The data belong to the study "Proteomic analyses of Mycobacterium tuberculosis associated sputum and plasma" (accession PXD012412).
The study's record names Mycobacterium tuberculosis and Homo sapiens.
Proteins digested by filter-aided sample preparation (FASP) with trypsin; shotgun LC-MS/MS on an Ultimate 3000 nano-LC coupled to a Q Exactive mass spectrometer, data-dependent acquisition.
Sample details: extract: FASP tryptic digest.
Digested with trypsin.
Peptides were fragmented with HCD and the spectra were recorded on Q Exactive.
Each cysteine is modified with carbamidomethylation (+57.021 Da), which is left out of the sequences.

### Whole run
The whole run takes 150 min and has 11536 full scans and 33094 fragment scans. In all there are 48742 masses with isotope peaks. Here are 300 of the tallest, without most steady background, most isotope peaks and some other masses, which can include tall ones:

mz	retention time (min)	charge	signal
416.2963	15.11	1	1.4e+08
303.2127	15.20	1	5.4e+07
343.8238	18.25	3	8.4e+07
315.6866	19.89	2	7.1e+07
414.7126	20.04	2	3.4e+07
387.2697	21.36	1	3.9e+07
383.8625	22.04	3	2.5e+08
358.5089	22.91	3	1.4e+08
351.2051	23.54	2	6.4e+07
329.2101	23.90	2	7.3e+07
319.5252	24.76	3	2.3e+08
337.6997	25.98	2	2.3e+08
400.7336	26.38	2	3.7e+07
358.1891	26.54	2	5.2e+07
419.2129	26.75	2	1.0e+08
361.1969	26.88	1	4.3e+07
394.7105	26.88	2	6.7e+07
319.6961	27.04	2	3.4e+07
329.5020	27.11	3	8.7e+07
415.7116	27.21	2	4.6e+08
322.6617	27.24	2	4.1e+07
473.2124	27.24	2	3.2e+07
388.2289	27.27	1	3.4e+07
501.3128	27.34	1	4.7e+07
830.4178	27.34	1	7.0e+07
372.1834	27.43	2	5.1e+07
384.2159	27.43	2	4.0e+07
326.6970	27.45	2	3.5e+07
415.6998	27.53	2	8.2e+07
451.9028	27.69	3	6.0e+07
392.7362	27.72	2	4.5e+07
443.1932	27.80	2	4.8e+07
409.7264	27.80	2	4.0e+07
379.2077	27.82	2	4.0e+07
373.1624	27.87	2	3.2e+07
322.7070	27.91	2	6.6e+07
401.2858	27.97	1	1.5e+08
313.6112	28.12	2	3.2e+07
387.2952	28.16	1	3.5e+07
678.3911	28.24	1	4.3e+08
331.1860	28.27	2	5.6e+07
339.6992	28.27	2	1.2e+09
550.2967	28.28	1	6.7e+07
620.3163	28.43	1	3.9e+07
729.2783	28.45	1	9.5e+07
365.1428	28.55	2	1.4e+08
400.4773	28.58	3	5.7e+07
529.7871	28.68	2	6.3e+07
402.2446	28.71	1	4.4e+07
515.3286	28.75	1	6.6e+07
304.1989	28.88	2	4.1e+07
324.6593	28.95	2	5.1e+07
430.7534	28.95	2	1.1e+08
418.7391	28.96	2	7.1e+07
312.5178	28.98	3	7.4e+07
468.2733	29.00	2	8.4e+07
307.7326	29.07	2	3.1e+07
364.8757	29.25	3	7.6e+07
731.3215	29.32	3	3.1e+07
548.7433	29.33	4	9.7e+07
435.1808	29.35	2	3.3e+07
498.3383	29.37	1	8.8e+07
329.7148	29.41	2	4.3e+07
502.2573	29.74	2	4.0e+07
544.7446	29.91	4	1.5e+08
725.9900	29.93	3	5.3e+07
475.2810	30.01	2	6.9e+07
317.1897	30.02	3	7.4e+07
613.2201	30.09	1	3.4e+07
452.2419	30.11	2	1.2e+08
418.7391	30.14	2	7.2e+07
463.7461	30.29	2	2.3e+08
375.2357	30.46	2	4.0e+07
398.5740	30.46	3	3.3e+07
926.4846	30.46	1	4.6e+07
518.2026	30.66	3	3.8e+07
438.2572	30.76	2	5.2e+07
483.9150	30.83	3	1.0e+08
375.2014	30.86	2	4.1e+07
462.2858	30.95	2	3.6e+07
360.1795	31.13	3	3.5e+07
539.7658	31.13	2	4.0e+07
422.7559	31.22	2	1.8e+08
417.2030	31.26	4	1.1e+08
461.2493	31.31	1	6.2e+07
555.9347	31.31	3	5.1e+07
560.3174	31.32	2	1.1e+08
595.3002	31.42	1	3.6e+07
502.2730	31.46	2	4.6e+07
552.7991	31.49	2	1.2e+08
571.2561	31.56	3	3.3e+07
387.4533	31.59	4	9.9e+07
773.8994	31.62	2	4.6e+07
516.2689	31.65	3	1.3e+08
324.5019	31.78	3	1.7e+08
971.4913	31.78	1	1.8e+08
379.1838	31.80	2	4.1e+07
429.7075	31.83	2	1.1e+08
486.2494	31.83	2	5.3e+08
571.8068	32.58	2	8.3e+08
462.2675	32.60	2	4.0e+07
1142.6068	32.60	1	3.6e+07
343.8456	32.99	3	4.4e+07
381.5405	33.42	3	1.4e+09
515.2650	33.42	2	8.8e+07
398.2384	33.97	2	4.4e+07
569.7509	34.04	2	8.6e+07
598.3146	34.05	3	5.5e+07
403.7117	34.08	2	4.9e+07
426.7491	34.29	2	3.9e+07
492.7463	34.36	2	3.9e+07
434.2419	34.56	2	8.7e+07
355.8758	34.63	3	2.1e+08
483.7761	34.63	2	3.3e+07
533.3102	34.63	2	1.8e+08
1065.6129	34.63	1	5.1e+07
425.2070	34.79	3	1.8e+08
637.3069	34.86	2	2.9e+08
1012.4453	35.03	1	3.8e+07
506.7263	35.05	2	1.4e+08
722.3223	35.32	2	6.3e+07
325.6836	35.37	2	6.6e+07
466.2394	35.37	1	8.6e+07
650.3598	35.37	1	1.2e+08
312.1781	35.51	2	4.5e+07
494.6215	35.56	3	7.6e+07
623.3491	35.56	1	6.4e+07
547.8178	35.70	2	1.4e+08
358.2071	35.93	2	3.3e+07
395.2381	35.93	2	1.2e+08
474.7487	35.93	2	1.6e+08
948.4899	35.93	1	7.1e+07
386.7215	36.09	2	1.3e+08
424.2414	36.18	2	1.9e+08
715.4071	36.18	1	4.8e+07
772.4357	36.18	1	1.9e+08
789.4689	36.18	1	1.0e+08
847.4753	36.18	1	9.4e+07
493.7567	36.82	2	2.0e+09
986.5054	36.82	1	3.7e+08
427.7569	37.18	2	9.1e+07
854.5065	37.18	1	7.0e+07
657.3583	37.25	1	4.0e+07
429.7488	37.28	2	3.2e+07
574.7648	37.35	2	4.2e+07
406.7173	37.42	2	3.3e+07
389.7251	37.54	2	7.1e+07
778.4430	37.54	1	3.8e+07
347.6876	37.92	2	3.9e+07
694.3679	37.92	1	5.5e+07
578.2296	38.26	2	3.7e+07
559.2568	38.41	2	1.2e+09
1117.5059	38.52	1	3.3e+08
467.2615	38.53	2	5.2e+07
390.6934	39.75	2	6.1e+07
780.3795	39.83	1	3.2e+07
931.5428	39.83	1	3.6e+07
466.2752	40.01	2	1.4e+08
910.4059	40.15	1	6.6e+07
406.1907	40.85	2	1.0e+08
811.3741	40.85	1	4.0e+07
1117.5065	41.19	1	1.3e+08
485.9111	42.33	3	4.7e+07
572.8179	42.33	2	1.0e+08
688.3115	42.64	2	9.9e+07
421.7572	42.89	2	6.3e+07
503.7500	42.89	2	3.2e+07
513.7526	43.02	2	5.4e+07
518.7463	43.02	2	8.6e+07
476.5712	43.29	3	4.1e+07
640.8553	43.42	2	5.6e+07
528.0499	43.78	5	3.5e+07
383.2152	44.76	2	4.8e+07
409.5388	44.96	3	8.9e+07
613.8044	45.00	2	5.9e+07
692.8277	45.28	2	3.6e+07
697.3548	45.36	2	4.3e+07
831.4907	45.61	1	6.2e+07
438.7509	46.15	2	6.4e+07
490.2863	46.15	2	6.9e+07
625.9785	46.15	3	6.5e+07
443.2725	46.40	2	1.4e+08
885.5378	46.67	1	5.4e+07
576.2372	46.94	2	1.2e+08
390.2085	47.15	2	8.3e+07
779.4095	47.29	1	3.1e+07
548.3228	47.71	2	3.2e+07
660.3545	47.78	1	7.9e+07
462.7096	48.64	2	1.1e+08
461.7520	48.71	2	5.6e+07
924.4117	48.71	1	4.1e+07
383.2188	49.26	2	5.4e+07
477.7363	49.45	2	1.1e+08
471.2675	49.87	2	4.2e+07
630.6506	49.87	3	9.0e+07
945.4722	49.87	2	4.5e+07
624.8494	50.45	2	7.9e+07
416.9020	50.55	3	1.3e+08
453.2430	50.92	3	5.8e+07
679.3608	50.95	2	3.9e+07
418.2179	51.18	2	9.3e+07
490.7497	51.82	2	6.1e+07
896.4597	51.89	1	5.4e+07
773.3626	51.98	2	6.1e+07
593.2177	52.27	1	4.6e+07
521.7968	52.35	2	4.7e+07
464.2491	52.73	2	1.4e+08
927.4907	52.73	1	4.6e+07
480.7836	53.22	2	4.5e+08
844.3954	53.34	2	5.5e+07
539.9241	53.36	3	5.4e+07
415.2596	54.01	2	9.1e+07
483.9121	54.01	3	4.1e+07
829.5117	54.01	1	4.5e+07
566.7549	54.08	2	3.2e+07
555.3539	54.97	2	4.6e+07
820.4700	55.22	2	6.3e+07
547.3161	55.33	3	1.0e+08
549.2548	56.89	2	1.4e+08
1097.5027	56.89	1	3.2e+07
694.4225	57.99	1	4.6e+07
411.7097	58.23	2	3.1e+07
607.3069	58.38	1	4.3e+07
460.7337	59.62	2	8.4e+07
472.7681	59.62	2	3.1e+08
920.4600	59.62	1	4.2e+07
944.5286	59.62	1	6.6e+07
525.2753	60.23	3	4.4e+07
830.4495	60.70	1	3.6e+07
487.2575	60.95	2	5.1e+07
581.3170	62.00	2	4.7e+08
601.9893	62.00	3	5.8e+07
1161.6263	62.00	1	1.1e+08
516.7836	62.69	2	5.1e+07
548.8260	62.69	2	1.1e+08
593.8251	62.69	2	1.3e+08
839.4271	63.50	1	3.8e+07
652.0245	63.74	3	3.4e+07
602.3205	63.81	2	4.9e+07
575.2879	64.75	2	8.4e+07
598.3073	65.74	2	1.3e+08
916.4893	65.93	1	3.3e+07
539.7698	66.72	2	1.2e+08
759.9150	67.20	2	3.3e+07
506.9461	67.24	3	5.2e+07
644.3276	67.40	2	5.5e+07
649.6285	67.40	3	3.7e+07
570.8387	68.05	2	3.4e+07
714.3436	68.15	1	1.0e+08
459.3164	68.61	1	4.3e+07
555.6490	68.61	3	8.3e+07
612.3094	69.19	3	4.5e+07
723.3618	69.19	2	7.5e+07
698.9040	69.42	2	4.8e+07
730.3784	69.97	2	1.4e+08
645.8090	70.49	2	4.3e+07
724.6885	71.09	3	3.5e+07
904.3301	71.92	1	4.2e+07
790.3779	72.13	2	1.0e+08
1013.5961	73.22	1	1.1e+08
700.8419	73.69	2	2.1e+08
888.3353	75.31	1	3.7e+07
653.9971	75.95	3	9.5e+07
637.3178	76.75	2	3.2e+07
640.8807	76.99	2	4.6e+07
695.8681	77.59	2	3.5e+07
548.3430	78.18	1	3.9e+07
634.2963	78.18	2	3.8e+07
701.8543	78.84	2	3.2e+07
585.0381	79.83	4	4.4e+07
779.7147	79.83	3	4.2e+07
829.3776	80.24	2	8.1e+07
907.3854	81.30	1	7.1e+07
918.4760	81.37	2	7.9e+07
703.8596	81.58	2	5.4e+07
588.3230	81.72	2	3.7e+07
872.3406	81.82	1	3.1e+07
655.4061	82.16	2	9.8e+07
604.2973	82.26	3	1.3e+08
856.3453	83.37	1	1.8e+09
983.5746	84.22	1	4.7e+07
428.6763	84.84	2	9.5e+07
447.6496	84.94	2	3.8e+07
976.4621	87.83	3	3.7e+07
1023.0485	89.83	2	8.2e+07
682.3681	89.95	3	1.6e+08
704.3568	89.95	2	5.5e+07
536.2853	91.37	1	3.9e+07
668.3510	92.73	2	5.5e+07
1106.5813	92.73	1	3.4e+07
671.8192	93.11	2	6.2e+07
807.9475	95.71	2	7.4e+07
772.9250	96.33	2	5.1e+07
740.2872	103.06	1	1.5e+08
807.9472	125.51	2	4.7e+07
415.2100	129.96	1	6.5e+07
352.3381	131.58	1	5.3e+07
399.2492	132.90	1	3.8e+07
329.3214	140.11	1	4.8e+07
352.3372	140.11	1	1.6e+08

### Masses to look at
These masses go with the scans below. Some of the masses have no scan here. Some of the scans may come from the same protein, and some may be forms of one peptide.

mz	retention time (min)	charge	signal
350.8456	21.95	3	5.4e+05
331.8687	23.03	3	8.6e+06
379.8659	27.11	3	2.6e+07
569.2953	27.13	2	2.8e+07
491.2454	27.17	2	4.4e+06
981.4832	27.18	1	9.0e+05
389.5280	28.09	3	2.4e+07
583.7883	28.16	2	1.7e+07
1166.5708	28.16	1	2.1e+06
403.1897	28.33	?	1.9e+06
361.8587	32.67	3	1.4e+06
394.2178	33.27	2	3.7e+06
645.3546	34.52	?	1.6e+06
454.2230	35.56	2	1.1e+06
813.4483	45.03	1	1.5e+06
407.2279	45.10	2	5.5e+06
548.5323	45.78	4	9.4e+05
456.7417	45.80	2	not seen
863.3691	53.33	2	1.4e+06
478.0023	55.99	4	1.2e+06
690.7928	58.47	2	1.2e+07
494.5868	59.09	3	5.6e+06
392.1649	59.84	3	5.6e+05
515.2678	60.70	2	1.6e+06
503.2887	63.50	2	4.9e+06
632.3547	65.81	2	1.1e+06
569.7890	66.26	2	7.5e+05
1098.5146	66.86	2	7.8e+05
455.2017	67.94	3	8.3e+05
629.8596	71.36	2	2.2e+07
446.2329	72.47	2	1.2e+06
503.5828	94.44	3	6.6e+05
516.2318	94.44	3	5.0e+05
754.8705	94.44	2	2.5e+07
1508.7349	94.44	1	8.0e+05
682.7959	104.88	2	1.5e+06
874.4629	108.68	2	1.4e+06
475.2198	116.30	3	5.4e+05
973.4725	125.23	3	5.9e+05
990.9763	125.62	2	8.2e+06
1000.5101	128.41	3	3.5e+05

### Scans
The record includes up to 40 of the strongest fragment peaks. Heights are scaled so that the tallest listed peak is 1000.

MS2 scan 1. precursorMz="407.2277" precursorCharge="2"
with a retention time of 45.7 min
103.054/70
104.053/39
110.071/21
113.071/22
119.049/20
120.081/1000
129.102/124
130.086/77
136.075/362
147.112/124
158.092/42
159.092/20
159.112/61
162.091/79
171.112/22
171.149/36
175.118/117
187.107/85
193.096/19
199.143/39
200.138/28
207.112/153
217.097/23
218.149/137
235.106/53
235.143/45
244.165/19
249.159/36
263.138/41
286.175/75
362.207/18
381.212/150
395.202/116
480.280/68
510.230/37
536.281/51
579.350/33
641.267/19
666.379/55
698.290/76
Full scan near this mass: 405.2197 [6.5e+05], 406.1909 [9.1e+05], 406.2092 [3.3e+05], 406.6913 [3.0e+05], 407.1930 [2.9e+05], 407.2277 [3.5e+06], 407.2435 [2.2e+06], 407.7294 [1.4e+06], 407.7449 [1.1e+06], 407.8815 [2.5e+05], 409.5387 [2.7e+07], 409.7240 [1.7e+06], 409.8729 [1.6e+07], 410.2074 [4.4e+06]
Likeliest peptide: FSVVYAK - 99%
Protein: Alpha-2-HS-glycoprotein (AHSG, P02765)
Assignments: {"imm. F": 120.081, "imm. Y": 136.075, "a2": 207.112, "y3": 381.212, "y2": 218.149, "y1-H2O": 129.102, "y1": 147.112, "SV internal": 187.107, "y1-NH3": 130.086, "SVV internal": 286.175, "y4": 480.280, "SV-CO internal": 159.112, "y6": 666.379, "b2": 235.106, "VY-CO internal": 235.143, "VY internal": 263.138, "VV internal": 199.143, "VV-CO internal": 171.149, "y5": 579.350, "y2-H2O": 200.138, "b2-H2O": 217.097, "VVY internal": 362.207}

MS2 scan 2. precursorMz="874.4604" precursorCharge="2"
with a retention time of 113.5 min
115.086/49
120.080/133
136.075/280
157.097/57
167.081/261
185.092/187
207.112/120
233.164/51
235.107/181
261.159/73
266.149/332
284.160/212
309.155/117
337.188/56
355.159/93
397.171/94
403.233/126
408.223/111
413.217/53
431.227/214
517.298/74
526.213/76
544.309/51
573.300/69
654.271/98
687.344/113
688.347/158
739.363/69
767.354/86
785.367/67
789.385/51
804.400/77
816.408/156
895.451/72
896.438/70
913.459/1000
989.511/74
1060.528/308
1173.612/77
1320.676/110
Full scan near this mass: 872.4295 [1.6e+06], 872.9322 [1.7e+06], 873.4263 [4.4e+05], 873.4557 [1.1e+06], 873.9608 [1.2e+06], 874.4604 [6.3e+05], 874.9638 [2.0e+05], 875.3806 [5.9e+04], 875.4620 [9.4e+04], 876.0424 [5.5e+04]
Likeliest peptide: unidentified

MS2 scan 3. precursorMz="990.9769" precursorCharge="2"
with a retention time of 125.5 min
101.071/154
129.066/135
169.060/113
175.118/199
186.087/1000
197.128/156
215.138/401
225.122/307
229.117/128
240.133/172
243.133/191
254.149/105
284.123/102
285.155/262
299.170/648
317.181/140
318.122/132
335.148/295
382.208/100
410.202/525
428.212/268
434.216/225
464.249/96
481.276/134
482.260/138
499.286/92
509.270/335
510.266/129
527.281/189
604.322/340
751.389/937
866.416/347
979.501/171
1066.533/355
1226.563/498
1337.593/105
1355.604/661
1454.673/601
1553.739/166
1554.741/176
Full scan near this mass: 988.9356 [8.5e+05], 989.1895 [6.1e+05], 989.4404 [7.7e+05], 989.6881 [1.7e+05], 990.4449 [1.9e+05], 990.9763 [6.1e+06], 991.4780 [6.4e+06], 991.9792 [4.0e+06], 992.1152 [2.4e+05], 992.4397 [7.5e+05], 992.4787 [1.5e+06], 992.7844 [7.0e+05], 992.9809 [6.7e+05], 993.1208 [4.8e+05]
Likeliest peptide: ELGQVVECSLDFGLVCR - 99%
Protein: Mucin-5B (MUC5B, Q9HC84)
Assignments: {"GQ internal": 186.087, "y6": 751.389, "y11": 1355.604, "LGQ internal": 299.170, "y12": 1454.673, "b4-H2O": 410.202, "y10": 1226.563, "a2": 215.138, "y9": 1066.533, "y7": 866.416, "y5": 604.322, "b5-H2O": 509.270, "b2-H2O": 225.122, "y2": 335.148, "b4": 428.212, "GQV internal": 285.155, "y3": 434.216, "y1": 175.118, "b2": 243.133, "b5": 527.281, "y13 iso1": 1554.741, "y8": 979.501, "y13": 1553.739, "imm. Q": 101.071, "y2-NH3": 318.122, "VE internal": 229.117, "y11-H2O": 1337.593, "a5": 499.286}

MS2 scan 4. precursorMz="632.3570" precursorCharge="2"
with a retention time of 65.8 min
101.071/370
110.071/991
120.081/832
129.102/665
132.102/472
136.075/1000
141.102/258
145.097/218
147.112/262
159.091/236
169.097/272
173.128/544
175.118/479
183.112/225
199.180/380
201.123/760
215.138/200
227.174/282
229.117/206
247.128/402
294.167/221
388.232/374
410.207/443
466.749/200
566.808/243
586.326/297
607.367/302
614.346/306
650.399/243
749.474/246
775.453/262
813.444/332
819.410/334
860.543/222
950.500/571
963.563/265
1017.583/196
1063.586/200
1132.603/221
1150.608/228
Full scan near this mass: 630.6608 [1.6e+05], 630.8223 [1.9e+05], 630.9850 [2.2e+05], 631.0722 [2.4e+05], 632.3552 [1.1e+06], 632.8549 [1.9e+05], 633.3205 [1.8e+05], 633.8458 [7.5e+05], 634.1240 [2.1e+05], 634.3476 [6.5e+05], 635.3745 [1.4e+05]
Likeliest peptide: LSLHRPALEDL - 99%
Protein: Immunoglobulin alpha-2 heavy chain (P0DOX2) (or a close relative)
Assignments: {"imm. H": 110.071, "b2": 201.123, "y8": 950.500, "a2": 173.128, "y1": 132.102, "y2": 247.128, "b7++": 388.232, "y7": 813.444, "b5": 607.367, "PA internal": 169.097, "b7": 775.453, "PA-CO internal": 141.102, "b10++": 566.808, "y10": 1150.608, "b2-H2O": 183.112, "HR internal": 294.167, "b10": 1132.603, "y2-H2O": 229.117, "y8-H2O++": 466.749, "y9": 1063.586, "b9": 1017.583}

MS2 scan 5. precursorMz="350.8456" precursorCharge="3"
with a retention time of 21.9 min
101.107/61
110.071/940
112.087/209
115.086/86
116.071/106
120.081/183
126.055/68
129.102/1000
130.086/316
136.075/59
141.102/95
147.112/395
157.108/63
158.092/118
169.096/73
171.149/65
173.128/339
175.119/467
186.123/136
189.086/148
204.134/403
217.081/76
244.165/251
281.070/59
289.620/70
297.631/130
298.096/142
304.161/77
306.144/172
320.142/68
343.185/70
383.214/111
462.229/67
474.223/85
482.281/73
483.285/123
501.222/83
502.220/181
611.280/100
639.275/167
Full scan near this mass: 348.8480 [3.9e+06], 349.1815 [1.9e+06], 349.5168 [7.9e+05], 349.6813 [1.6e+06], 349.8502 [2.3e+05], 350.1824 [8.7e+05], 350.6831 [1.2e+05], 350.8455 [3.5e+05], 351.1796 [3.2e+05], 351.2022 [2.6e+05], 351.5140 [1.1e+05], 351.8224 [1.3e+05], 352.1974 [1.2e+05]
Likeliest peptide: RACNHPAPK - 99%
Protein: Properdin (CFP, P27918)
Assignments: {"y1-H2O": 129.102, "imm. H": 110.071, "y1": 147.112, "y1-NH3": 130.086, "y2": 244.165, "imm. R-NH3": 112.087, "b4": 502.220, "b5": 639.275, "a5": 611.280, "a4": 474.223, "b5++": 320.142, "imm. K": 101.107}

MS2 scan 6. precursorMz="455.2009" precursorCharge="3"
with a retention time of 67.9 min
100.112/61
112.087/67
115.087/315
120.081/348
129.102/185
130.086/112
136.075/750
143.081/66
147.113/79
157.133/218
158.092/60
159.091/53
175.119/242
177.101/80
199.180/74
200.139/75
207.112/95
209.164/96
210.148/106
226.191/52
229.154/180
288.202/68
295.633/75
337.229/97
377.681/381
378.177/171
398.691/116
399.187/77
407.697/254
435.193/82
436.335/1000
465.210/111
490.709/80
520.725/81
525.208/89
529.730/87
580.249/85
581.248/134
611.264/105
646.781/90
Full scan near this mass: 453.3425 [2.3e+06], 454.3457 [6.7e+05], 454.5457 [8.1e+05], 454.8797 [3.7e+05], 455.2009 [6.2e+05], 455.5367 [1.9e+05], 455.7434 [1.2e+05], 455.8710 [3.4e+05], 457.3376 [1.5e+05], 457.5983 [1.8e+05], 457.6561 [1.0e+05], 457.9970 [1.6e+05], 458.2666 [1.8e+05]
Likeliest peptide: AAYEDFNVQLR, carrying a calcium ion in place of two protons (+37.947 Da) at an undetermined site - 90%
Protein: Mucin-5B (MUC5B, Q9HC84)
Assignments: {"imm. Y": 136.075, "imm. F": 120.081, "a2": 115.087, "y1": 175.119, "y7++": 465.210, "y9++": 611.264, "y10++": 646.781, "y8++": 529.730, "y8-H2O++": 520.725, "y2": 288.202, "imm. R-NH3": 112.087, "b2": 143.081, "y1-NH3": 158.092}

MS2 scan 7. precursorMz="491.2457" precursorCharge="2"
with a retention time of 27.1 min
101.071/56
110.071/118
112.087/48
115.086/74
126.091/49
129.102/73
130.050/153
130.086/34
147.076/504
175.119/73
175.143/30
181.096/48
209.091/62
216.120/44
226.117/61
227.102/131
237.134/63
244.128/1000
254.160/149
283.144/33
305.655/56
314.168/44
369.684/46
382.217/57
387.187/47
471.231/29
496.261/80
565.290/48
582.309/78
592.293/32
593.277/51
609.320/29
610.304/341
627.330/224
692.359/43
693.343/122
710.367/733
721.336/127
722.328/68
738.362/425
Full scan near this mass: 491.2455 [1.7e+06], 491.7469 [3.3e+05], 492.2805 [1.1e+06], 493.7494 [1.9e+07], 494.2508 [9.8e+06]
Likeliest peptide: RPQGGNQPQ - 99%
Protein: Basic salivary proline-rich protein 3 (PRB3, Q04118) (or a close relative)
Assignments: {"y2": 244.128, "a7": 710.367, "y1": 147.076, "b7": 738.362, "b6": 610.304, "y1-NH3": 130.050, "b2": 254.160, "y2-NH3": 227.102, "b7-NH3": 721.336, "b5": 496.261, "a6": 582.309, "b2-NH3": 237.134, "y2-H2O": 226.117, "b3": 382.217, "b6++": 305.655, "imm. Q": 101.071, "b6-NH3": 593.277, "imm. R-NH3": 112.087, "b7++": 369.684, "b6-H2O": 592.293}

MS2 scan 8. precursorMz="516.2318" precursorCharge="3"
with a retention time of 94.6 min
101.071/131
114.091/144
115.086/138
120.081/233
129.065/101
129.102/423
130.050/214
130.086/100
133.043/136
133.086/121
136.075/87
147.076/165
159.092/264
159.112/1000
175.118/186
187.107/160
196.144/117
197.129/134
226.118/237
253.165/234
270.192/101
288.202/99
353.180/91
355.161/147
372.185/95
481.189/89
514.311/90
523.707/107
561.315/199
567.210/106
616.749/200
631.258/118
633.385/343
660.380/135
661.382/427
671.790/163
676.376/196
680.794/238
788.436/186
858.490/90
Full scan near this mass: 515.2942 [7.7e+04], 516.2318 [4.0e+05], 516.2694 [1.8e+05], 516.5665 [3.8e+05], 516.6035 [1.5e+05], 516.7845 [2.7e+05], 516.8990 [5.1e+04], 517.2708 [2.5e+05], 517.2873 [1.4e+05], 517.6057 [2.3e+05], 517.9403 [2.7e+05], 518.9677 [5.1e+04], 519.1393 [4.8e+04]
Likeliest peptide: SVVGDALEFGNSWK, carrying a calcium ion in place of two protons (+37.947 Da) at an undetermined site - 40%
Protein: Mucin-5B (MUC5B, Q9HC84), if the peptide is right
Assignments: {"a2": 159.112, "y1-H2O": 129.102, "imm. W": 159.092, "y12++": 680.794, "imm. F": 120.081, "y12-H2O++": 671.790, "b2": 187.107, "y11++": 631.258, "b6": 567.210, "y1-NH3": 130.086}

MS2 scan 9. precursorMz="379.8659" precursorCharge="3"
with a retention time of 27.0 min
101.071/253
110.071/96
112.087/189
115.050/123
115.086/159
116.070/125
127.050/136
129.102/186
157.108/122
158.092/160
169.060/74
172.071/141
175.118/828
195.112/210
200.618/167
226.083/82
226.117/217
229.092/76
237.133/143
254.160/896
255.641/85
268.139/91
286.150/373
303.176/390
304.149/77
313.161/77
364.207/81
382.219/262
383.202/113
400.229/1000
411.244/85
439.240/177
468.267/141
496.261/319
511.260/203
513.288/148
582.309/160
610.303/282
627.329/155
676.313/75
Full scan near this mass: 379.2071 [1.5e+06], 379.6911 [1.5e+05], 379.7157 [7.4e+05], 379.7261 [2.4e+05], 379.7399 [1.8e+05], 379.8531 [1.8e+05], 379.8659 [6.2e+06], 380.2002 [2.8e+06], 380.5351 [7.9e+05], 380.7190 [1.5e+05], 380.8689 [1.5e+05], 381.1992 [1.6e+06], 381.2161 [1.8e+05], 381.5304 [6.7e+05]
Against scan 7, the neutral mass is about 156.10 Da heavier. The peaks in common include scan 7's b2, b3, b5 and b6. Moved by the same mass: that scan's y1 to 303.176 (y2 here), y2 to 400.229 (y3 here).
Likeliest peptide: RPQGGNQPQR - 99%
Protein: Basic salivary proline-rich protein 3 (PRB3, Q04118) (or a close relative)
Assignments: {"y3": 400.229, "b2": 254.160, "y1": 175.118, "y2": 303.176, "y2-NH3": 286.150, "b5": 496.261, "b6": 610.303, "b3": 382.219, "imm. Q": 101.071, "PQ internal": 226.117, "y4-NH3": 511.260, "imm. R-NH3": 112.087, "b4": 439.240, "y3++": 200.618, "y1-NH3": 158.092, "a6": 582.309, "b2-NH3": 237.133, "a5": 468.267, "GN internal": 172.071, "GG internal": 115.050, "y1-H2O": 157.108, "y3-NH3": 383.202, "a4": 411.244, "b3-H2O": 364.207, "GGN internal": 229.092}

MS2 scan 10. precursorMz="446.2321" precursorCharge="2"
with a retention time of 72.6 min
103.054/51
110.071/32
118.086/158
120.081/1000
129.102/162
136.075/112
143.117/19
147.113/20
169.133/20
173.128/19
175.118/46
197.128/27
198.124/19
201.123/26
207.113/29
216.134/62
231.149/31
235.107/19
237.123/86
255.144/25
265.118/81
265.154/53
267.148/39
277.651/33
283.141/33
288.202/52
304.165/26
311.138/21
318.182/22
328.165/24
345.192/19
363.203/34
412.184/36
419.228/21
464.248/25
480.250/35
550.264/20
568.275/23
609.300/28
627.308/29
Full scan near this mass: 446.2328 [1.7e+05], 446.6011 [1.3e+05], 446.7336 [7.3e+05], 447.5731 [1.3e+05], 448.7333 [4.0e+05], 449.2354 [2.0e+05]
Likeliest peptide: SKTYFFV - 90%
Protein: Neutrophil collagenase (MMP8, P22894)
Assignments: {"imm. F": 120.081, "y1": 118.086, "imm. Y": 136.075, "TY-CO internal": 237.123, "TY internal": 265.118, "b2": 216.134, "y2": 265.154, "TYF internal": 412.184, "b4": 480.250, "YF-CO internal": 283.141, "b5": 627.308, "b5-H2O": 609.300, "YF internal": 311.138, "b2-H2O": 198.124}

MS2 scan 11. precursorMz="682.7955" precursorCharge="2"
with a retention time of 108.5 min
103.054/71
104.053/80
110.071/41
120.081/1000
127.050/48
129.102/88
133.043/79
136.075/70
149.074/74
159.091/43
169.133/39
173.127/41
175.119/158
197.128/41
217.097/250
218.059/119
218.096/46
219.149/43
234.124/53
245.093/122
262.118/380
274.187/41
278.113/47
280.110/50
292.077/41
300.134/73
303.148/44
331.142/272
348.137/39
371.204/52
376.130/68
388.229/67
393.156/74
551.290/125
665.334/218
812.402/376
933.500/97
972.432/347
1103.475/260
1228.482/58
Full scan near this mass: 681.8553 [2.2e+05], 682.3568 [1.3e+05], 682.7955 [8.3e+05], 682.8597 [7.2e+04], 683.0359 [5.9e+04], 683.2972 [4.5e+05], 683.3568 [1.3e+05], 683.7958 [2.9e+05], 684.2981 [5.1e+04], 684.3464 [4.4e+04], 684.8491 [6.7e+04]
Likeliest peptide: FNMCFNYNVR - 99%
Protein: Mucin-5B (MUC5B, Q9HC84)
Assignments: {"imm. F": 120.081, "b2": 262.118, "y6": 812.402, "y7": 972.432, "y8": 1103.475, "y5": 665.334, "y1": 175.119, "y4": 551.290, "b2-NH3": 245.093, "imm. M": 104.053, "imm. C(cam)": 133.043, "b3": 393.156, "imm. Y": 136.075, "b3-NH3": 376.130, "y3": 388.229, "a2": 234.124, "y3-NH3": 371.204, "NY internal": 278.113, "MC internal": 292.077, "y2": 274.187}

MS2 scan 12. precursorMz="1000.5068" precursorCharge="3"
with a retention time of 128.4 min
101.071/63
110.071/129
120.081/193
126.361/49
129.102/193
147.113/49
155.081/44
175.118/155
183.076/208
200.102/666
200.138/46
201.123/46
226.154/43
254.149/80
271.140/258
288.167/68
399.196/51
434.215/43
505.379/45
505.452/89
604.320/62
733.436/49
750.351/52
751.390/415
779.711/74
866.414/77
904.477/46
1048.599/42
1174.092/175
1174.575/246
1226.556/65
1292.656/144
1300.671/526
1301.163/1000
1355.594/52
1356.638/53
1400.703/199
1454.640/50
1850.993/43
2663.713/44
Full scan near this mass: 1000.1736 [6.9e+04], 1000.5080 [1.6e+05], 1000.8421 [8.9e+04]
Against scan 3, the neutral mass is about 1018.56 Da heavier. The peaks in common include that scan's y1, y3, y5, y6, y7, y10 and y11.
Likeliest peptide: AQAQPGVPLRELGQ[+0.9840]VVECSLDFGLVCR - 55%; or AQAQPGVPLRELGQVVECSLDFGLVCR selected as M+1 - 15%
A deamidated peptide is hard to tell from a heavier isotope of the unmodified one.
Protein: Mucin-5B (MUC5B, Q9HC84), if the peptide is right
Assignments under the best match: {"y23++": 1301.163, "b2": 200.102, "y6": 751.390, "b3": 271.140, "y20++": 1174.575, "b2-NH3": 183.076, "y25++": 1400.703, "imm. F": 120.081, "y1": 175.118, "y23-NH3++": 1292.656, "PGV internal": 254.149, "y7": 866.414, "y10": 1226.556, "imm. Q": 101.071, "y5": 604.320, "y11": 1355.594, "b4": 399.196, "SL internal": 201.123, "PG internal": 155.081, "y3": 434.215}

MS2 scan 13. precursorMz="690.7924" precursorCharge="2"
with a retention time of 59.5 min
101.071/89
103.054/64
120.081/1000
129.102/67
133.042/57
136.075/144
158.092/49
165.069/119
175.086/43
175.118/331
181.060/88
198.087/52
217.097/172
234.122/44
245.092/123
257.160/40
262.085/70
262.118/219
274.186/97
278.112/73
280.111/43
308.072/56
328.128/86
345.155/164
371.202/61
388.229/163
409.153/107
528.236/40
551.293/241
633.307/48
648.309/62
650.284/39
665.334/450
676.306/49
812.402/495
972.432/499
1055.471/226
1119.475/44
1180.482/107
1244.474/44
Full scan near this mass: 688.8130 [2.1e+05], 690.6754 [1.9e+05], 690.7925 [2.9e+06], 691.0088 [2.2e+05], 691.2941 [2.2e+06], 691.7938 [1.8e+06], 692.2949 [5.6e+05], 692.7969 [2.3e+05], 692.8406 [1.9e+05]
Against scan 11, this peptide measures about 15.99 Da heavier. Recurring here: that scan's b2, y1, y2, y3, y4, y5, y6 and y7. Moved by the same mass: scan 11's b3 to 409.153, y8 to 1119.475.
Likeliest peptide: FNM[+15.9949]CFNYNVR - 99%
Protein: Mucin-5B (MUC5B, Q9HC84)
Assignments: {"imm. F": 120.081, "y7": 972.432, "y6": 812.402, "y5": 665.334, "y1": 175.118, "y4": 551.293, "y8-CH4SO": 1055.471, "b2": 262.118, "b3-CH4SO": 345.155, "y3": 388.229, "imm. Y": 136.075, "b2-NH3": 245.092, "b3": 409.153, "y2": 274.186, "NY internal": 278.112, "NM[+15.9949] internal": 262.085, "y5-NH3": 648.309, "y3-NH3": 371.202, "imm. C(cam)": 133.042, "M[+15.9949]C internal": 308.072, "y1-NH3": 158.092, "y8": 1119.475, "a2": 234.122, "y2-NH3": 257.160}

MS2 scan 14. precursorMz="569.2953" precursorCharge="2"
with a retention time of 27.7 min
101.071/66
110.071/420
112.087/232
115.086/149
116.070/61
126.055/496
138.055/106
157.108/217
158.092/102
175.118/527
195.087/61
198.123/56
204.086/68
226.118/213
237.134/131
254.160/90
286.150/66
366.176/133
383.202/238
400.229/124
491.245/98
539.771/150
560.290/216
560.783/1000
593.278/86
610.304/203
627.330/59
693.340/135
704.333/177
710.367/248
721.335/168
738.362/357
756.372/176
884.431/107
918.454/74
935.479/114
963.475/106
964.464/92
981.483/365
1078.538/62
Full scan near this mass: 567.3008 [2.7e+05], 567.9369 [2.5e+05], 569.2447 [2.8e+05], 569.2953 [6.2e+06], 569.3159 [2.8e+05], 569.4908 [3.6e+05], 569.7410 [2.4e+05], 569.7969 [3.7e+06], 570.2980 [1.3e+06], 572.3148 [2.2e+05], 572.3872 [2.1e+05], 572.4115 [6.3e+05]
The same neutral mass as scan 9, at another charge. Shared peaks include that scan's b2, b6, y1 and y3.
Likeliest peptide: RPQGGNQPQR - 99%
Protein: Basic salivary proline-rich protein 3 (PRB3, Q04118) (or a close relative)
Assignments: {"parent-NH3++": 560.783, "y1": 175.118, "y9": 981.483, "b7": 738.362, "a7": 710.367, "y3-NH3": 383.202, "imm. R-NH3": 112.087, "y1-H2O": 157.108, "parent-H2O++": 560.290, "PQ internal": 226.118, "b6": 610.304, "y7": 756.372, "b7-NH3": 721.335, "b2-NH3": 237.134, "y3": 400.229, "a9": 935.479, "y8": 884.431, "b9": 963.475, "y1-NH3": 158.092, "y9++": 491.245, "y9-NH3": 964.464, "b2": 254.160, "b6-NH3": 593.278, "y2-NH3": 286.150, "imm. Q": 101.071, "PQ-CO internal": 198.123}

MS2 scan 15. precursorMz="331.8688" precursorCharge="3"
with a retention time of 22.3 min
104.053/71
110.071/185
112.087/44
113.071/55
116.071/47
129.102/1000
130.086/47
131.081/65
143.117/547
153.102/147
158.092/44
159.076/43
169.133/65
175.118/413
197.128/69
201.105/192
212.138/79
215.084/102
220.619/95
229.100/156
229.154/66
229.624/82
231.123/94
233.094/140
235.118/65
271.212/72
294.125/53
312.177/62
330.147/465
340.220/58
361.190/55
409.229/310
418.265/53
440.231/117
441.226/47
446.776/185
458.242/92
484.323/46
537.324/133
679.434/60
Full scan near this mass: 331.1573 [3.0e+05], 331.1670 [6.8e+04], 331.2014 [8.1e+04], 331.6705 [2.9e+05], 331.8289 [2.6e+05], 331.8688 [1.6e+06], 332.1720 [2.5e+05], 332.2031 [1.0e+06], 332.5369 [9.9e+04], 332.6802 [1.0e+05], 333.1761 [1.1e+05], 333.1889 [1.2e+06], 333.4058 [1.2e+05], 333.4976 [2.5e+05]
Likeliest peptide: KKMVPPHR selected as M+1 - 45%; or RILLGEHR - 5%
The evidence is split between these peptides.
Protein: PAX-interacting protein 1 (PAXIP1, Q6ZW49), if the peptide is right
Assignments under the best match: {"b2++": 129.102, "y1": 175.118, "y3": 409.229, "imm. H": 110.071, "imm. M": 104.053, "y2": 312.177, "y1-NH3": 158.092, "imm. R-NH3": 112.087}

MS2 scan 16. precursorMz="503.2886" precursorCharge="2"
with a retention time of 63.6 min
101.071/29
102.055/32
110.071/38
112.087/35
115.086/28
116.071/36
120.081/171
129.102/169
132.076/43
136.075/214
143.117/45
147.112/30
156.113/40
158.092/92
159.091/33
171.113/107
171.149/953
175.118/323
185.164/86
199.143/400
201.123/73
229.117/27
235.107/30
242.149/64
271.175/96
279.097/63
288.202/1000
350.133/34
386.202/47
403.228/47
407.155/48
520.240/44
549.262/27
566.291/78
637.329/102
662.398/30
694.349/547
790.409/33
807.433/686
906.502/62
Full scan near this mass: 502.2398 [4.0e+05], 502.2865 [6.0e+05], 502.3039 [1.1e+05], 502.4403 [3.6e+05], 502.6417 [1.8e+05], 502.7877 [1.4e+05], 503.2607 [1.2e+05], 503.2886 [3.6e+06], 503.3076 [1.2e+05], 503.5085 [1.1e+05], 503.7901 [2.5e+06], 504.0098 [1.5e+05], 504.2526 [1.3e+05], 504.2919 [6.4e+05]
Likeliest peptide: VVLGAYDLR - 99%
Protein: Azurocidin (AZU1, P20160)
Assignments: {"y2": 288.202, "a2": 171.149, "y7": 807.433, "y6": 694.349, "b2": 199.143, "y1": 175.118, "imm. Y": 136.075, "LG internal": 171.113, "y5": 637.329, "y2-NH3": 271.175, "y1-NH3": 158.092, "y4": 566.291, "DL-CO internal": 201.123, "LGA internal": 242.149, "YD internal": 279.097, "y8": 906.502, "GAYD internal": 407.155, "y3-NH3": 386.202, "y3": 403.228, "LG-CO internal": 143.117, "imm. R-NH3": 112.087, "AYD internal": 350.133, "y7-NH3": 790.409, "AY internal": 235.107, "y4-NH3": 549.262, "DL internal": 229.117}

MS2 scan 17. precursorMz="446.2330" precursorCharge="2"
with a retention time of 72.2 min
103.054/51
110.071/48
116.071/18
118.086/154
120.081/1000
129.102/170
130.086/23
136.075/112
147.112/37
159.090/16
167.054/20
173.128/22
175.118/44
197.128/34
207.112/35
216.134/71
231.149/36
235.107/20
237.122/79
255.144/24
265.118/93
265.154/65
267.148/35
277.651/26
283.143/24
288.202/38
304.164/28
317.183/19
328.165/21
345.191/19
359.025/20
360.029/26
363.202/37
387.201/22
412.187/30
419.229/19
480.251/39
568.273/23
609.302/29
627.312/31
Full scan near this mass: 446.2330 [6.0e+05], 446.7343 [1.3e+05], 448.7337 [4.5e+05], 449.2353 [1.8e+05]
The same precursor as scan 10 and at about the same time. Shared peaks include that scan's b2, b5, y1 and y2.
Likeliest peptide: SKTYFFV - 95%
Protein: Neutrophil collagenase (MMP8, P22894)
Assignments: {"imm. F": 120.081, "y1": 118.086, "imm. Y": 136.075, "TY internal": 265.118, "TY-CO internal": 237.122, "b2": 216.134, "y2": 265.154, "b5": 627.312, "TYF internal": 412.187, "b5-H2O": 609.302, "b3": 317.183}

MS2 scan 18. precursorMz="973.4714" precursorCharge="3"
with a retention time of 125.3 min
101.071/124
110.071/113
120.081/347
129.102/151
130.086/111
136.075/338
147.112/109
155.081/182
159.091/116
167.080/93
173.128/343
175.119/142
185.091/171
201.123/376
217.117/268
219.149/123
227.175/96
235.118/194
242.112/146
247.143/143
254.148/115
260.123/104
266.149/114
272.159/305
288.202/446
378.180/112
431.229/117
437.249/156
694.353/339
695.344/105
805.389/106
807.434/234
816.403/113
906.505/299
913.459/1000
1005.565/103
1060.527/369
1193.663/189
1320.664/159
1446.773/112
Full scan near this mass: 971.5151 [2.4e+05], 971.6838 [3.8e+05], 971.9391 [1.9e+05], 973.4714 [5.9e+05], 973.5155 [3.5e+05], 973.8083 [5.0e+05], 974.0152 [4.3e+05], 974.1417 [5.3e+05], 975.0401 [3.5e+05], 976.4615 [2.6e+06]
Compared with scan 16, this peptide measures about 1912.83 Da heavier. Shared peaks include that scan's y1, y2, y6, y7 and y8.
Likeliest peptide: FVMTAASCFQSQNPGVSTVVLGAYDLR - 90%
Protein: Azurocidin (AZU1, P20160)
Assignments: {"y2": 288.202, "imm. F": 120.081, "y6": 694.353, "imm. Y": 136.075, "y8": 906.505, "y7": 807.434, "y11": 1193.663, "b2": 247.143, "y1": 175.119, "imm. Q": 101.071, "a2": 219.149, "PGV internal": 254.148, "y14": 1446.773, "b3": 378.180, "y9": 1005.565}

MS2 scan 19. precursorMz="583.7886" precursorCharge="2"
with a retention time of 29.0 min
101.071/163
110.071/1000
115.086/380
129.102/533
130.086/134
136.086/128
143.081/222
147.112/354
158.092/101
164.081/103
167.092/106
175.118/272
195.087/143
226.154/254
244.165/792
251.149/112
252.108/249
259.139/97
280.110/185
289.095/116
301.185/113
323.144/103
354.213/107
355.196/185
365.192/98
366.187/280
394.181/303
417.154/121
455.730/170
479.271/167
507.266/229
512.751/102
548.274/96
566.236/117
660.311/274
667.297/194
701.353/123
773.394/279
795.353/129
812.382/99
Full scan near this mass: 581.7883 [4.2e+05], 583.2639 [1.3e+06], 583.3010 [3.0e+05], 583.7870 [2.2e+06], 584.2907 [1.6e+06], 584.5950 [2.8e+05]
Likeliest peptide: AAGGHLCQQPK - 99%
Protein: Mucin-5B (MUC5B, Q9HC84)
Assignments: {"imm. H": 110.071, "y2": 244.165, "y1-H2O": 129.102, "a2": 115.086, "y1": 147.112, "b5": 394.181, "a5": 366.187, "y6": 773.394, "y5": 660.311, "y2-H2O": 226.154, "GGH internal": 252.108, "b6": 507.266, "b2": 143.081, "b7": 667.297, "y3-NH3": 355.196, "y7++": 455.730, "a6": 479.271, "imm. Q": 101.071, "GH internal": 195.087, "y1-NH3": 130.086, "b8": 795.353, "CQQ internal": 417.154, "CQ internal": 289.095, "HL internal": 251.149, "y3-H2O": 354.213, "GH-CO internal": 167.092, "AGGH internal": 323.144, "y9++": 512.751, "GGHL internal": 365.192, "y10++": 548.274}

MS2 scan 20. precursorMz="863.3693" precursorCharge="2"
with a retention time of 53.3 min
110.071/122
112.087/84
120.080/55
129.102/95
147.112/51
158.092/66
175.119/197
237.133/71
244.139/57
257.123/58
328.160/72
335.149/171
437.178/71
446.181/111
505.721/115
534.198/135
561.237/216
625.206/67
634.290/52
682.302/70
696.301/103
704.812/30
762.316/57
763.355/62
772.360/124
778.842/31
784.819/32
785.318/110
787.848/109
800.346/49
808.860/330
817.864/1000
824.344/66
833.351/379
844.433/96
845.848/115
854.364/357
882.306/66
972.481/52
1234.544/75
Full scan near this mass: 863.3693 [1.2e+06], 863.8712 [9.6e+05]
Likeliest peptide: AAGGAVCEQPLGLECR with a calcium ion in place of two protons (+37.947 Da) (unlocalised) - 40%
Protein: Mucin-5B (MUC5B, Q9HC84), if the peptide is right
Assignments: {"parent-H2O++": 854.364, "y9-H2O++": 561.237, "y1": 175.119, "y2": 335.149, "y3-H2O": 446.181, "y7": 844.433, "imm. R-NH3": 112.087, "b5": 328.160, "b9": 882.306, "y1-NH3": 158.092, "b4": 257.123, "y5": 634.290, "y8": 972.481}

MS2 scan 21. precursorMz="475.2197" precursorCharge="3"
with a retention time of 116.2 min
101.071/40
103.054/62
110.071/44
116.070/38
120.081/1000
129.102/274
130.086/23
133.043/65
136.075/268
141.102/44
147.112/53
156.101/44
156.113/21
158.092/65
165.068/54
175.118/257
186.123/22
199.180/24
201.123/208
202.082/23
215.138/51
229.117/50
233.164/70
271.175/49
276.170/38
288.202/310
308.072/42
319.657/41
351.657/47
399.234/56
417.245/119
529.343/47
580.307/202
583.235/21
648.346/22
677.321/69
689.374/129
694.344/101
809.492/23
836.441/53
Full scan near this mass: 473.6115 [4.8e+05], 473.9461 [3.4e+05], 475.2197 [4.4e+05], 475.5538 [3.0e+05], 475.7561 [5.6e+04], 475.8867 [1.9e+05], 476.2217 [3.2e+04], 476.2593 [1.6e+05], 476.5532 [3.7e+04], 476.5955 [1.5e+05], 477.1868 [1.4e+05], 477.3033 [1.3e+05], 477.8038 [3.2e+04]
Likeliest peptide: FKM[+15.9949]CFNYEIR - 98%
Protein: Mucin-5B (MUC5B, Q9HC84)
Assignments: {"imm. F": 120.081, "y2": 288.202, "imm. Y": 136.075, "y1": 175.118, "y4": 580.307, "y3": 417.245, "y5": 694.344, "y5-NH3": 677.321, "y1-NH3": 158.092, "imm. C(cam)": 133.043, "y3-H2O": 399.234, "y2-NH3": 271.175, "M[+15.9949]C internal": 308.072, "b2": 276.170, "b4": 583.235}

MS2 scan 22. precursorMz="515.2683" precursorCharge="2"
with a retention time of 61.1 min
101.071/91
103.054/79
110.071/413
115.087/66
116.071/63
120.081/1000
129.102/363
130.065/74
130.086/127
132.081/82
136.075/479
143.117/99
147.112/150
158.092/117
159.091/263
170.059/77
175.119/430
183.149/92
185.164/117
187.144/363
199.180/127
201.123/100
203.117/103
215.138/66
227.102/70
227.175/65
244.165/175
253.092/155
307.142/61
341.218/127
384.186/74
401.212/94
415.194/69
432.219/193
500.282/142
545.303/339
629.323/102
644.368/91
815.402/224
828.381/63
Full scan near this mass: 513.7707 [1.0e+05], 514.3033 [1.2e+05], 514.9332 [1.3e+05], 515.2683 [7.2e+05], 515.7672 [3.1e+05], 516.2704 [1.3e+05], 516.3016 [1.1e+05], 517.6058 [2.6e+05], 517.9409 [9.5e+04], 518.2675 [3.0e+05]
Likeliest peptide: TIWEVPER - 99%
Protein: Mitogen-activated protein kinase 14 (MAPK14, Q16539)
Assignments: {"y1": 175.119, "a2": 187.144, "imm. W": 159.091, "y6": 815.402, "y4": 500.282, "y1-NH3": 158.092, "b5": 629.323, "b3": 401.212, "y3-NH3": 384.186, "WEV internal": 415.194, "b2": 215.138}
Probable second peptide in the scan: LVHDFTDAVIQER, charge 3, m/z 514.93; its peaks: y3 432.219, y4 545.303, y5 644.368, b7 828.381

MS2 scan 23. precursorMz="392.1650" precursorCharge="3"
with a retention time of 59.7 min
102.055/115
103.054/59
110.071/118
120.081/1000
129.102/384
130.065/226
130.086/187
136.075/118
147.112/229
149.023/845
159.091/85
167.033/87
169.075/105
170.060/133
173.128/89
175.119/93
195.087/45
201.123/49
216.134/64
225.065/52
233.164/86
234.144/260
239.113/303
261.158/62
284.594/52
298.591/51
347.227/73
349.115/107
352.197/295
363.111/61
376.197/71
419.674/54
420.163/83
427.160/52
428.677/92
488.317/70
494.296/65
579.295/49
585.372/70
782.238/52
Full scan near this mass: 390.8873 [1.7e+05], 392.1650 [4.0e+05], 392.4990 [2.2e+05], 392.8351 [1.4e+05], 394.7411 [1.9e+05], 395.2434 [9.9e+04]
Likeliest peptide: NWEQEGVFK, carrying a calcium ion in place of two protons (+37.947 Da) at an undetermined site - 40%
Protein: Mucin-5B (MUC5B, Q9HC84), if the peptide is right
Assignments: {"imm. F": 120.081, "y1-H2O": 129.102, "y1": 147.112, "y1-NH3": 130.086, "imm. E": 102.055, "y7-H2O++": 428.677, "imm. W": 159.091, "b6": 782.238}

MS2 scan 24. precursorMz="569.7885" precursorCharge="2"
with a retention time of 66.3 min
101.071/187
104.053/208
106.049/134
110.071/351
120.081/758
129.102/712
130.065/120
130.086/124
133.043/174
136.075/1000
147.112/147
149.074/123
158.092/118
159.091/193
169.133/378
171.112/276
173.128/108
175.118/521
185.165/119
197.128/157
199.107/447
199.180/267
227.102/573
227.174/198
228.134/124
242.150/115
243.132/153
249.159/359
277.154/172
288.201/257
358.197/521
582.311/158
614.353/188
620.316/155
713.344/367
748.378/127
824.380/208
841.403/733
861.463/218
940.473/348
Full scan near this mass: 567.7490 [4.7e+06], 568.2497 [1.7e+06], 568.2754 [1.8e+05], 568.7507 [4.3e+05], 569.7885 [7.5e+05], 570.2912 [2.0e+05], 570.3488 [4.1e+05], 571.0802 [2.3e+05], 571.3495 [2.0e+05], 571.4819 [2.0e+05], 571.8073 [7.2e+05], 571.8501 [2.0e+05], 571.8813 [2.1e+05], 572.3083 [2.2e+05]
Likeliest peptide: TPVQMMYLR - 99%
Protein: Plasminogen activator inhibitor 2 (SERPINB2, P05120)
Assignments: {"imm. Y": 136.075, "y6": 841.403, "y1": 175.118, "b2": 199.107, "PV-CO internal": 169.133, "y5": 713.344, "YL-CO internal": 249.159, "y7": 940.473, "a2": 171.112, "y2": 288.201, "imm. M": 104.053, "y6-NH3": 824.380, "imm. Q": 101.071, "YL internal": 277.154, "y4": 582.311, "PV internal": 197.128, "VQ internal": 228.134, "y1-NH3": 158.092}

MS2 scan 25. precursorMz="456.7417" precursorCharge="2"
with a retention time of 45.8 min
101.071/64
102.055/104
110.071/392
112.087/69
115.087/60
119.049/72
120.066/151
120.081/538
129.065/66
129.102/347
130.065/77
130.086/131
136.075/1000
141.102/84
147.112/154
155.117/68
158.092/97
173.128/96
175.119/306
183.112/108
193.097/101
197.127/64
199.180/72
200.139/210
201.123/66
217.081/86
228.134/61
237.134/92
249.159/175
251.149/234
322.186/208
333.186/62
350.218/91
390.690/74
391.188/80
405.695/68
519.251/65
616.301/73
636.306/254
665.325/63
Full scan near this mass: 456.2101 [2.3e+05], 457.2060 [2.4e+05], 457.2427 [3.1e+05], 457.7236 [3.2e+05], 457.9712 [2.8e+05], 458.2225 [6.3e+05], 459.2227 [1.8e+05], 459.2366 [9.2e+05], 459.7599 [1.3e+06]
Likeliest peptide: no reliable match

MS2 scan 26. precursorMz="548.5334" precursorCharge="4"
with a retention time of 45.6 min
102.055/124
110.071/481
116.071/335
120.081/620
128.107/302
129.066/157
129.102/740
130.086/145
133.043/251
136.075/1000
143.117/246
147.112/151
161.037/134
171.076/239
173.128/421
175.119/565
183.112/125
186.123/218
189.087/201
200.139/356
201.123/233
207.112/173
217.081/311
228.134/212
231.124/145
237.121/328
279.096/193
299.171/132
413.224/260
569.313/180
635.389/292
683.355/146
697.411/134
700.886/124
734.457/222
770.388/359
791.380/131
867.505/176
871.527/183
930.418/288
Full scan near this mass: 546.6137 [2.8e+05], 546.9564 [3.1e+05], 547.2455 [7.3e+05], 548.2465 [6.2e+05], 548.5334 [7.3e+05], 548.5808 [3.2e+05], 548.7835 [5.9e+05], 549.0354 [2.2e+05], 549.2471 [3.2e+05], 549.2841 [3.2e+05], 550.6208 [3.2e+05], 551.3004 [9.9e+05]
Likeliest peptide: TDEPGKYTADGGKHVAYIIR - 90%
Protein: Lipocalin-1 (LCN1, P31025)
Assignments: {"imm. Y": 136.075, "y1": 175.119, "imm. H": 110.071, "b2": 217.081, "y5": 635.389, "y6": 734.457, "a2": 189.087, "y7": 871.527, "y13++": 700.886, "imm. E": 102.055}
Probable second peptide in the scan: VTYDSFCSNGVTHR, charge 3, m/z 548.25; its peaks: b2 201.123, y3 413.224, y5 569.313, y6 683.355, y7 770.388, y8 930.418

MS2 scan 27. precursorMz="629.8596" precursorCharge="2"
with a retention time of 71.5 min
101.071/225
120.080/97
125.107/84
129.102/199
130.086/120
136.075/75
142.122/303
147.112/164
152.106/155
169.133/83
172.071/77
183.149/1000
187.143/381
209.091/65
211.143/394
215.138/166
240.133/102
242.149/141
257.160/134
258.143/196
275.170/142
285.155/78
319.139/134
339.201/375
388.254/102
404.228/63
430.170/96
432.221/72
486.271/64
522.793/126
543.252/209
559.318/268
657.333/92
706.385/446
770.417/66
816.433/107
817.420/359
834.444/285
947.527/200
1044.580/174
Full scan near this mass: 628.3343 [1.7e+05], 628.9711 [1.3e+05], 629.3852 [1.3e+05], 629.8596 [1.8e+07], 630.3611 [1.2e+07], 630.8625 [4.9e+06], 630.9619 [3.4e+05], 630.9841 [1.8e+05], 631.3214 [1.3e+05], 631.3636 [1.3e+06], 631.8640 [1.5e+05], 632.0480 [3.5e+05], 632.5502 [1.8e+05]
Likeliest peptide: LTPLQFGNLQK - 99%
Protein: Mucin-5B (MUC5B, Q9HC84)
Assignments: {"PL-CO internal": 183.149, "y6": 706.385, "PL internal": 211.143, "a2": 187.143, "PLQ internal": 339.201, "y7-NH3": 817.420, "y7": 834.444, "y5": 559.318, "imm. Q": 101.071, "y8": 947.527, "y1-H2O": 129.102, "y2-NH3": 258.143, "y9": 1044.580, "b2": 215.138, "y1": 147.112, "y2": 275.170, "LQ internal": 242.149, "FGN internal": 319.139, "y2-H2O": 257.160, "y9++": 522.793, "y1-NH3": 130.086, "y3": 388.254, "imm. F": 120.080, "PLQFGN internal": 657.333, "GNL internal": 285.155, "GN internal": 172.071, "FGNL internal": 432.221, "PLQF internal": 486.271}

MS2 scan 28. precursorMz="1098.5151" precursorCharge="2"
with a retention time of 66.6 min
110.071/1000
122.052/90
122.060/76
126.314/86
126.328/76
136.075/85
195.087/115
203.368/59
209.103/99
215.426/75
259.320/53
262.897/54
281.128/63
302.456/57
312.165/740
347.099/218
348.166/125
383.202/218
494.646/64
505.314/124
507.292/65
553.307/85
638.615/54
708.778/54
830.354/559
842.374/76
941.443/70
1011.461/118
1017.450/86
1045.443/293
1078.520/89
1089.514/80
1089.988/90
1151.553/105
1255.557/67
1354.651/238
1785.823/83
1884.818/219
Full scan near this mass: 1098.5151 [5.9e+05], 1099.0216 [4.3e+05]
Likeliest peptide: RGGICNGDGGTPLVCEGLAHGV - 90%
Protein: Azurocidin (AZU1, P20160)
Assignments: {"imm. H": 110.071, "y3": 312.165, "b8": 830.354, "b11": 1045.443, "b14": 1354.651, "CEG internal": 347.099, "y4": 383.202, "b20++": 1011.461, "HG internal": 195.087, "AH internal": 209.103, "a11": 1017.450, "y6": 553.307, "parent-H2O++": 1089.514, "y8": 842.374, "y9": 941.443}

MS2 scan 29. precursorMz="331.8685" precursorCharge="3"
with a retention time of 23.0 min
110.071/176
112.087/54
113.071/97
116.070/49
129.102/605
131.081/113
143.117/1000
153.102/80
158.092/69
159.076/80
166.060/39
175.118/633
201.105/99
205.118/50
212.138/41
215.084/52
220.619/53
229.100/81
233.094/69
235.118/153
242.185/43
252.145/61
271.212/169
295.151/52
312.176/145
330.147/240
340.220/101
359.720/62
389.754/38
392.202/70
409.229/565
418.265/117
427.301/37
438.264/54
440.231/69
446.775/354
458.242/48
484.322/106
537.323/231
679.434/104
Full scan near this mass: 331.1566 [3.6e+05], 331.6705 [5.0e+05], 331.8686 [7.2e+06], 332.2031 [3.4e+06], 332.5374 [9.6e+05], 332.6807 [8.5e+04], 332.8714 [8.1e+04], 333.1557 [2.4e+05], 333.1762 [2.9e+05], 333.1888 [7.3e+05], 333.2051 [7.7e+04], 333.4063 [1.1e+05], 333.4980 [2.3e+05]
Likeliest peptide: KKMVPPHR selected as M+1 - 80%
Protein: PAX-interacting protein 1 (PAXIP1, Q6ZW49), if the peptide is right
Assignments: {"y1": 175.118, "b2++": 129.102, "y3": 409.229, "imm. H": 110.071, "y2": 312.176, "y3-NH3": 392.202, "y1-NH3": 158.092, "imm. R-NH3": 112.087, "y2-NH3": 295.151, "y3++": 205.118}

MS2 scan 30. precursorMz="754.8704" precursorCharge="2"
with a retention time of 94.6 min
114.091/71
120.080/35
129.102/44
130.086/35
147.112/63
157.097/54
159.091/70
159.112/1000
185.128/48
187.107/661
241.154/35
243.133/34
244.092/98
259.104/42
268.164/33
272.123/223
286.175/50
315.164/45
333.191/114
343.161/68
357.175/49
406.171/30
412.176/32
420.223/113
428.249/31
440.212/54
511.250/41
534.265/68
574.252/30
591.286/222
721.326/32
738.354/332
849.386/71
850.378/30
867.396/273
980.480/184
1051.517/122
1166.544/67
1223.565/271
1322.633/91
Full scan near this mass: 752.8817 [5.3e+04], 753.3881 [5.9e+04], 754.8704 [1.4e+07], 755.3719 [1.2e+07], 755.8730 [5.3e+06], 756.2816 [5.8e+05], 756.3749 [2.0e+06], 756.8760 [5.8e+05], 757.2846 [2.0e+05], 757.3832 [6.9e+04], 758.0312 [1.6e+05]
Likeliest peptide: SVVGDALEFGNSWK - 99%
Protein: Mucin-5B (MUC5B, Q9HC84)
Assignments: {"a2": 159.112, "b2": 187.107, "y6": 738.354, "y7": 867.396, "y11": 1223.565, "VGD internal": 272.123, "y5": 591.286, "y8": 980.480, "y9": 1051.517, "y2": 333.191, "y3": 420.223, "GDA internal": 244.092, "y12": 1322.633, "y7-H2O": 849.386, "imm. W": 159.091, "VGDA internal": 343.161, "y4": 534.265, "y10": 1166.544, "y1": 147.112, "VG internal": 157.097, "b5-H2O": 440.212, "b3": 286.175, "GDAL internal": 357.175, "AL internal": 185.128, "y1-H2O": 129.102, "GNS internal": 259.104, "b6-H2O": 511.250, "imm. F": 120.080, "y1-NH3": 130.086, "LE internal": 243.133, "b3-H2O": 268.164, "y6-NH3": 721.326, "y7-NH3": 850.378, "FGNS internal": 406.171}

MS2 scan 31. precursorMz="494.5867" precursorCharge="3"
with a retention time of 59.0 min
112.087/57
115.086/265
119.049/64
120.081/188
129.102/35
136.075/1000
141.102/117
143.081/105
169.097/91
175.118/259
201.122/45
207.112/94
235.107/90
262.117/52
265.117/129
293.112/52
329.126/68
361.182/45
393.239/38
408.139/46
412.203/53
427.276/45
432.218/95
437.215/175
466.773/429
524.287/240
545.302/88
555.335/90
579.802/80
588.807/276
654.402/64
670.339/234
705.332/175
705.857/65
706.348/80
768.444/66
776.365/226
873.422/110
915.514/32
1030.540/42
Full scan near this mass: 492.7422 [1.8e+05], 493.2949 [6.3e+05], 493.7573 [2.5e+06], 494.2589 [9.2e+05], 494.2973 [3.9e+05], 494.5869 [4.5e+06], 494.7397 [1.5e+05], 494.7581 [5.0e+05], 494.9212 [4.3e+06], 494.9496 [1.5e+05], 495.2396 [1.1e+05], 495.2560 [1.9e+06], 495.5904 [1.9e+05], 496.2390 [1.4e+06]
Relative to scan 6, this peptide measures about 118.16 Da heavier. Shared peaks include that scan's b2 and y1. Moved by the same mass, divided by the ion's charge: that scan's y7++ to 524.287 (y8++ here), y8++ to 588.807 (y9++ here), y9++ to 670.339 (y10++ here), y10++ to 705.857 (y11++ here).
Likeliest peptide: AAYEDFNVQLRR - 99%
Protein: Mucin-5B (MUC5B, Q9HC84)
Assignments: {"imm. Y": 136.075, "y7++": 466.773, "y9++": 588.807, "a2": 115.086, "y1": 175.118, "y8++": 524.287, "y10++": 670.339, "imm. F": 120.081, "YE-CO internal": 265.117, "b2": 143.081, "AY-CO internal": 207.112, "AY internal": 235.107, "y4-NH3": 555.335, "y9-H2O++": 579.802, "y6-NH3": 768.444, "y11++": 705.857, "y5-NH3": 654.402, "imm. R-NH3": 112.087, "FN internal": 262.117, "YE internal": 293.112, "YED internal": 408.139, "y3-NH3": 427.276, "y8-NH3": 1030.540, "y6++": 393.239, "y7-NH3": 915.514}
Probable second peptide in the scan: IPACIAGER, charge 2, m/z 493.76; its peaks: y3 361.182, y4 432.218, y5 545.302, y6 705.332, y7 776.365, y8 873.422

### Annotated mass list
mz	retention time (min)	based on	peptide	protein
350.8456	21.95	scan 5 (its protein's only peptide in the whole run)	RACNHPAPK	CFP (rests on one peptide)
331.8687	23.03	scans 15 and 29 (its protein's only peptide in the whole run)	KKMVPPHR selected as M+1 (uncertain)	PAXIP1, if the peptide is right (rests on one peptide)
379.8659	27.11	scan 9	RPQGGNQPQR	PRB3 (or a close relative)
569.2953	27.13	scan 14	RPQGGNQPQR	PRB3 (or a close relative)
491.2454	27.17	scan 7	RPQGGNQPQ	PRB3 (or a close relative)
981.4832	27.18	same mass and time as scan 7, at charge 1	RPQGGNQPQ	PRB3 (or a close relative)
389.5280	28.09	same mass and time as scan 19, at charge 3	AAGGHLCQQPK	MUC5B
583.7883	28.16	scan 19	AAGGHLCQQPK	MUC5B
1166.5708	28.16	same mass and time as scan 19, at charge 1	AAGGHLCQQPK	MUC5B
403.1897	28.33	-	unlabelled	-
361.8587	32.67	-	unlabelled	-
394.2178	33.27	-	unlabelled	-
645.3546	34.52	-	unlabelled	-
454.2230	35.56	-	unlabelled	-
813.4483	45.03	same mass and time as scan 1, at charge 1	FSVVYAK	AHSG
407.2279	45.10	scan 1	FSVVYAK	AHSG
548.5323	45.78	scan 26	TDEPGKYTADGGKHVAYIIR	LCN1
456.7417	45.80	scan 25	unlabelled	-
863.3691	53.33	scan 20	AAGGAVCEQPLGLECR and a calcium ion in place of two protons (+37.947 Da), position not fixed by the fragments (only a guess)	MUC5B, if the peptide is right
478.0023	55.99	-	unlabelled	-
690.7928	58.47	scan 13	FNM[+15.9949]CFNYNVR	MUC5B
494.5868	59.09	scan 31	AAYEDFNVQLRR	MUC5B
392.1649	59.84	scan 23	NWEQEGVFK with a calcium ion in place of two protons (+37.947 Da) (unlocalised) (only a guess)	MUC5B, if the peptide is right
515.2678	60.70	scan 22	TIWEVPER	MAPK14
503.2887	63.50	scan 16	VVLGAYDLR	AZU1
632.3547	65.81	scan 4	LSLHRPALEDL	Immunoglobulin alpha-2 heavy chain (P0DOX2) (or a close relative)
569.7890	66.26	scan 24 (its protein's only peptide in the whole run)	TPVQMMYLR	SERPINB2 (rests on one peptide)
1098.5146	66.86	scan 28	RGGICNGDGGTPLVCEGLAHGV	AZU1
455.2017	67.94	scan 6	AAYEDFNVQLR with a calcium ion in place of two protons (+37.947 Da); the site is not settled	MUC5B
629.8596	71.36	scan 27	LTPLQFGNLQK	MUC5B
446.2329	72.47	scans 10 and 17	SKTYFFV	MMP8
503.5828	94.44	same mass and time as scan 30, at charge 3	SVVGDALEFGNSWK	MUC5B
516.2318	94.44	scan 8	SVVGDALEFGNSWK with a calcium ion in place of two protons (+37.947 Da); the site is not settled (only a guess)	MUC5B, if the peptide is right
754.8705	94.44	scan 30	SVVGDALEFGNSWK	MUC5B
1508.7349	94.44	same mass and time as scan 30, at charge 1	SVVGDALEFGNSWK	MUC5B
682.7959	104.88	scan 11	FNMCFNYNVR	MUC5B
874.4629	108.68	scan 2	unlabelled	-
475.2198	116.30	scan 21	FKM[+15.9949]CFNYEIR	MUC5B
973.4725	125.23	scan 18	FVMTAASCFQSQNPGVSTVVLGAYDLR	AZU1
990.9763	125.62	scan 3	ELGQVVECSLDFGLVCR	MUC5B
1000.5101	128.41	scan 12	AQAQPGVPLRELGQ[+0.9840]VVECSLDFGLVCR (uncertain)	MUC5B, if the peptide is right

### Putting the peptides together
- Scans 3, 6, 11, 13, 19, 21, 27, 30 and 31: 8 peptides of Mucin-5B (MUC5B, Q9HC84). These scans cover residues 109-120, 226-236, 1043-1056, 1535-1545, 1866-1875, 2372-2388 and 2396-2405 of its 5762 residues. Scans 8, 12, 20 and 23 may belong here too.
- Scans 7, 9 and 14: 2 peptides of Basic salivary proline-rich protein 3 (PRB3, Q04118). These scans cover residues 40-49 of its 351 residues. Each could also come from a close relative.
- Scans 16, 18 and 28: 3 peptides of Azurocidin (AZU1, P20160). These scans cover residues 61-87 and 193-214 of its 251 residues.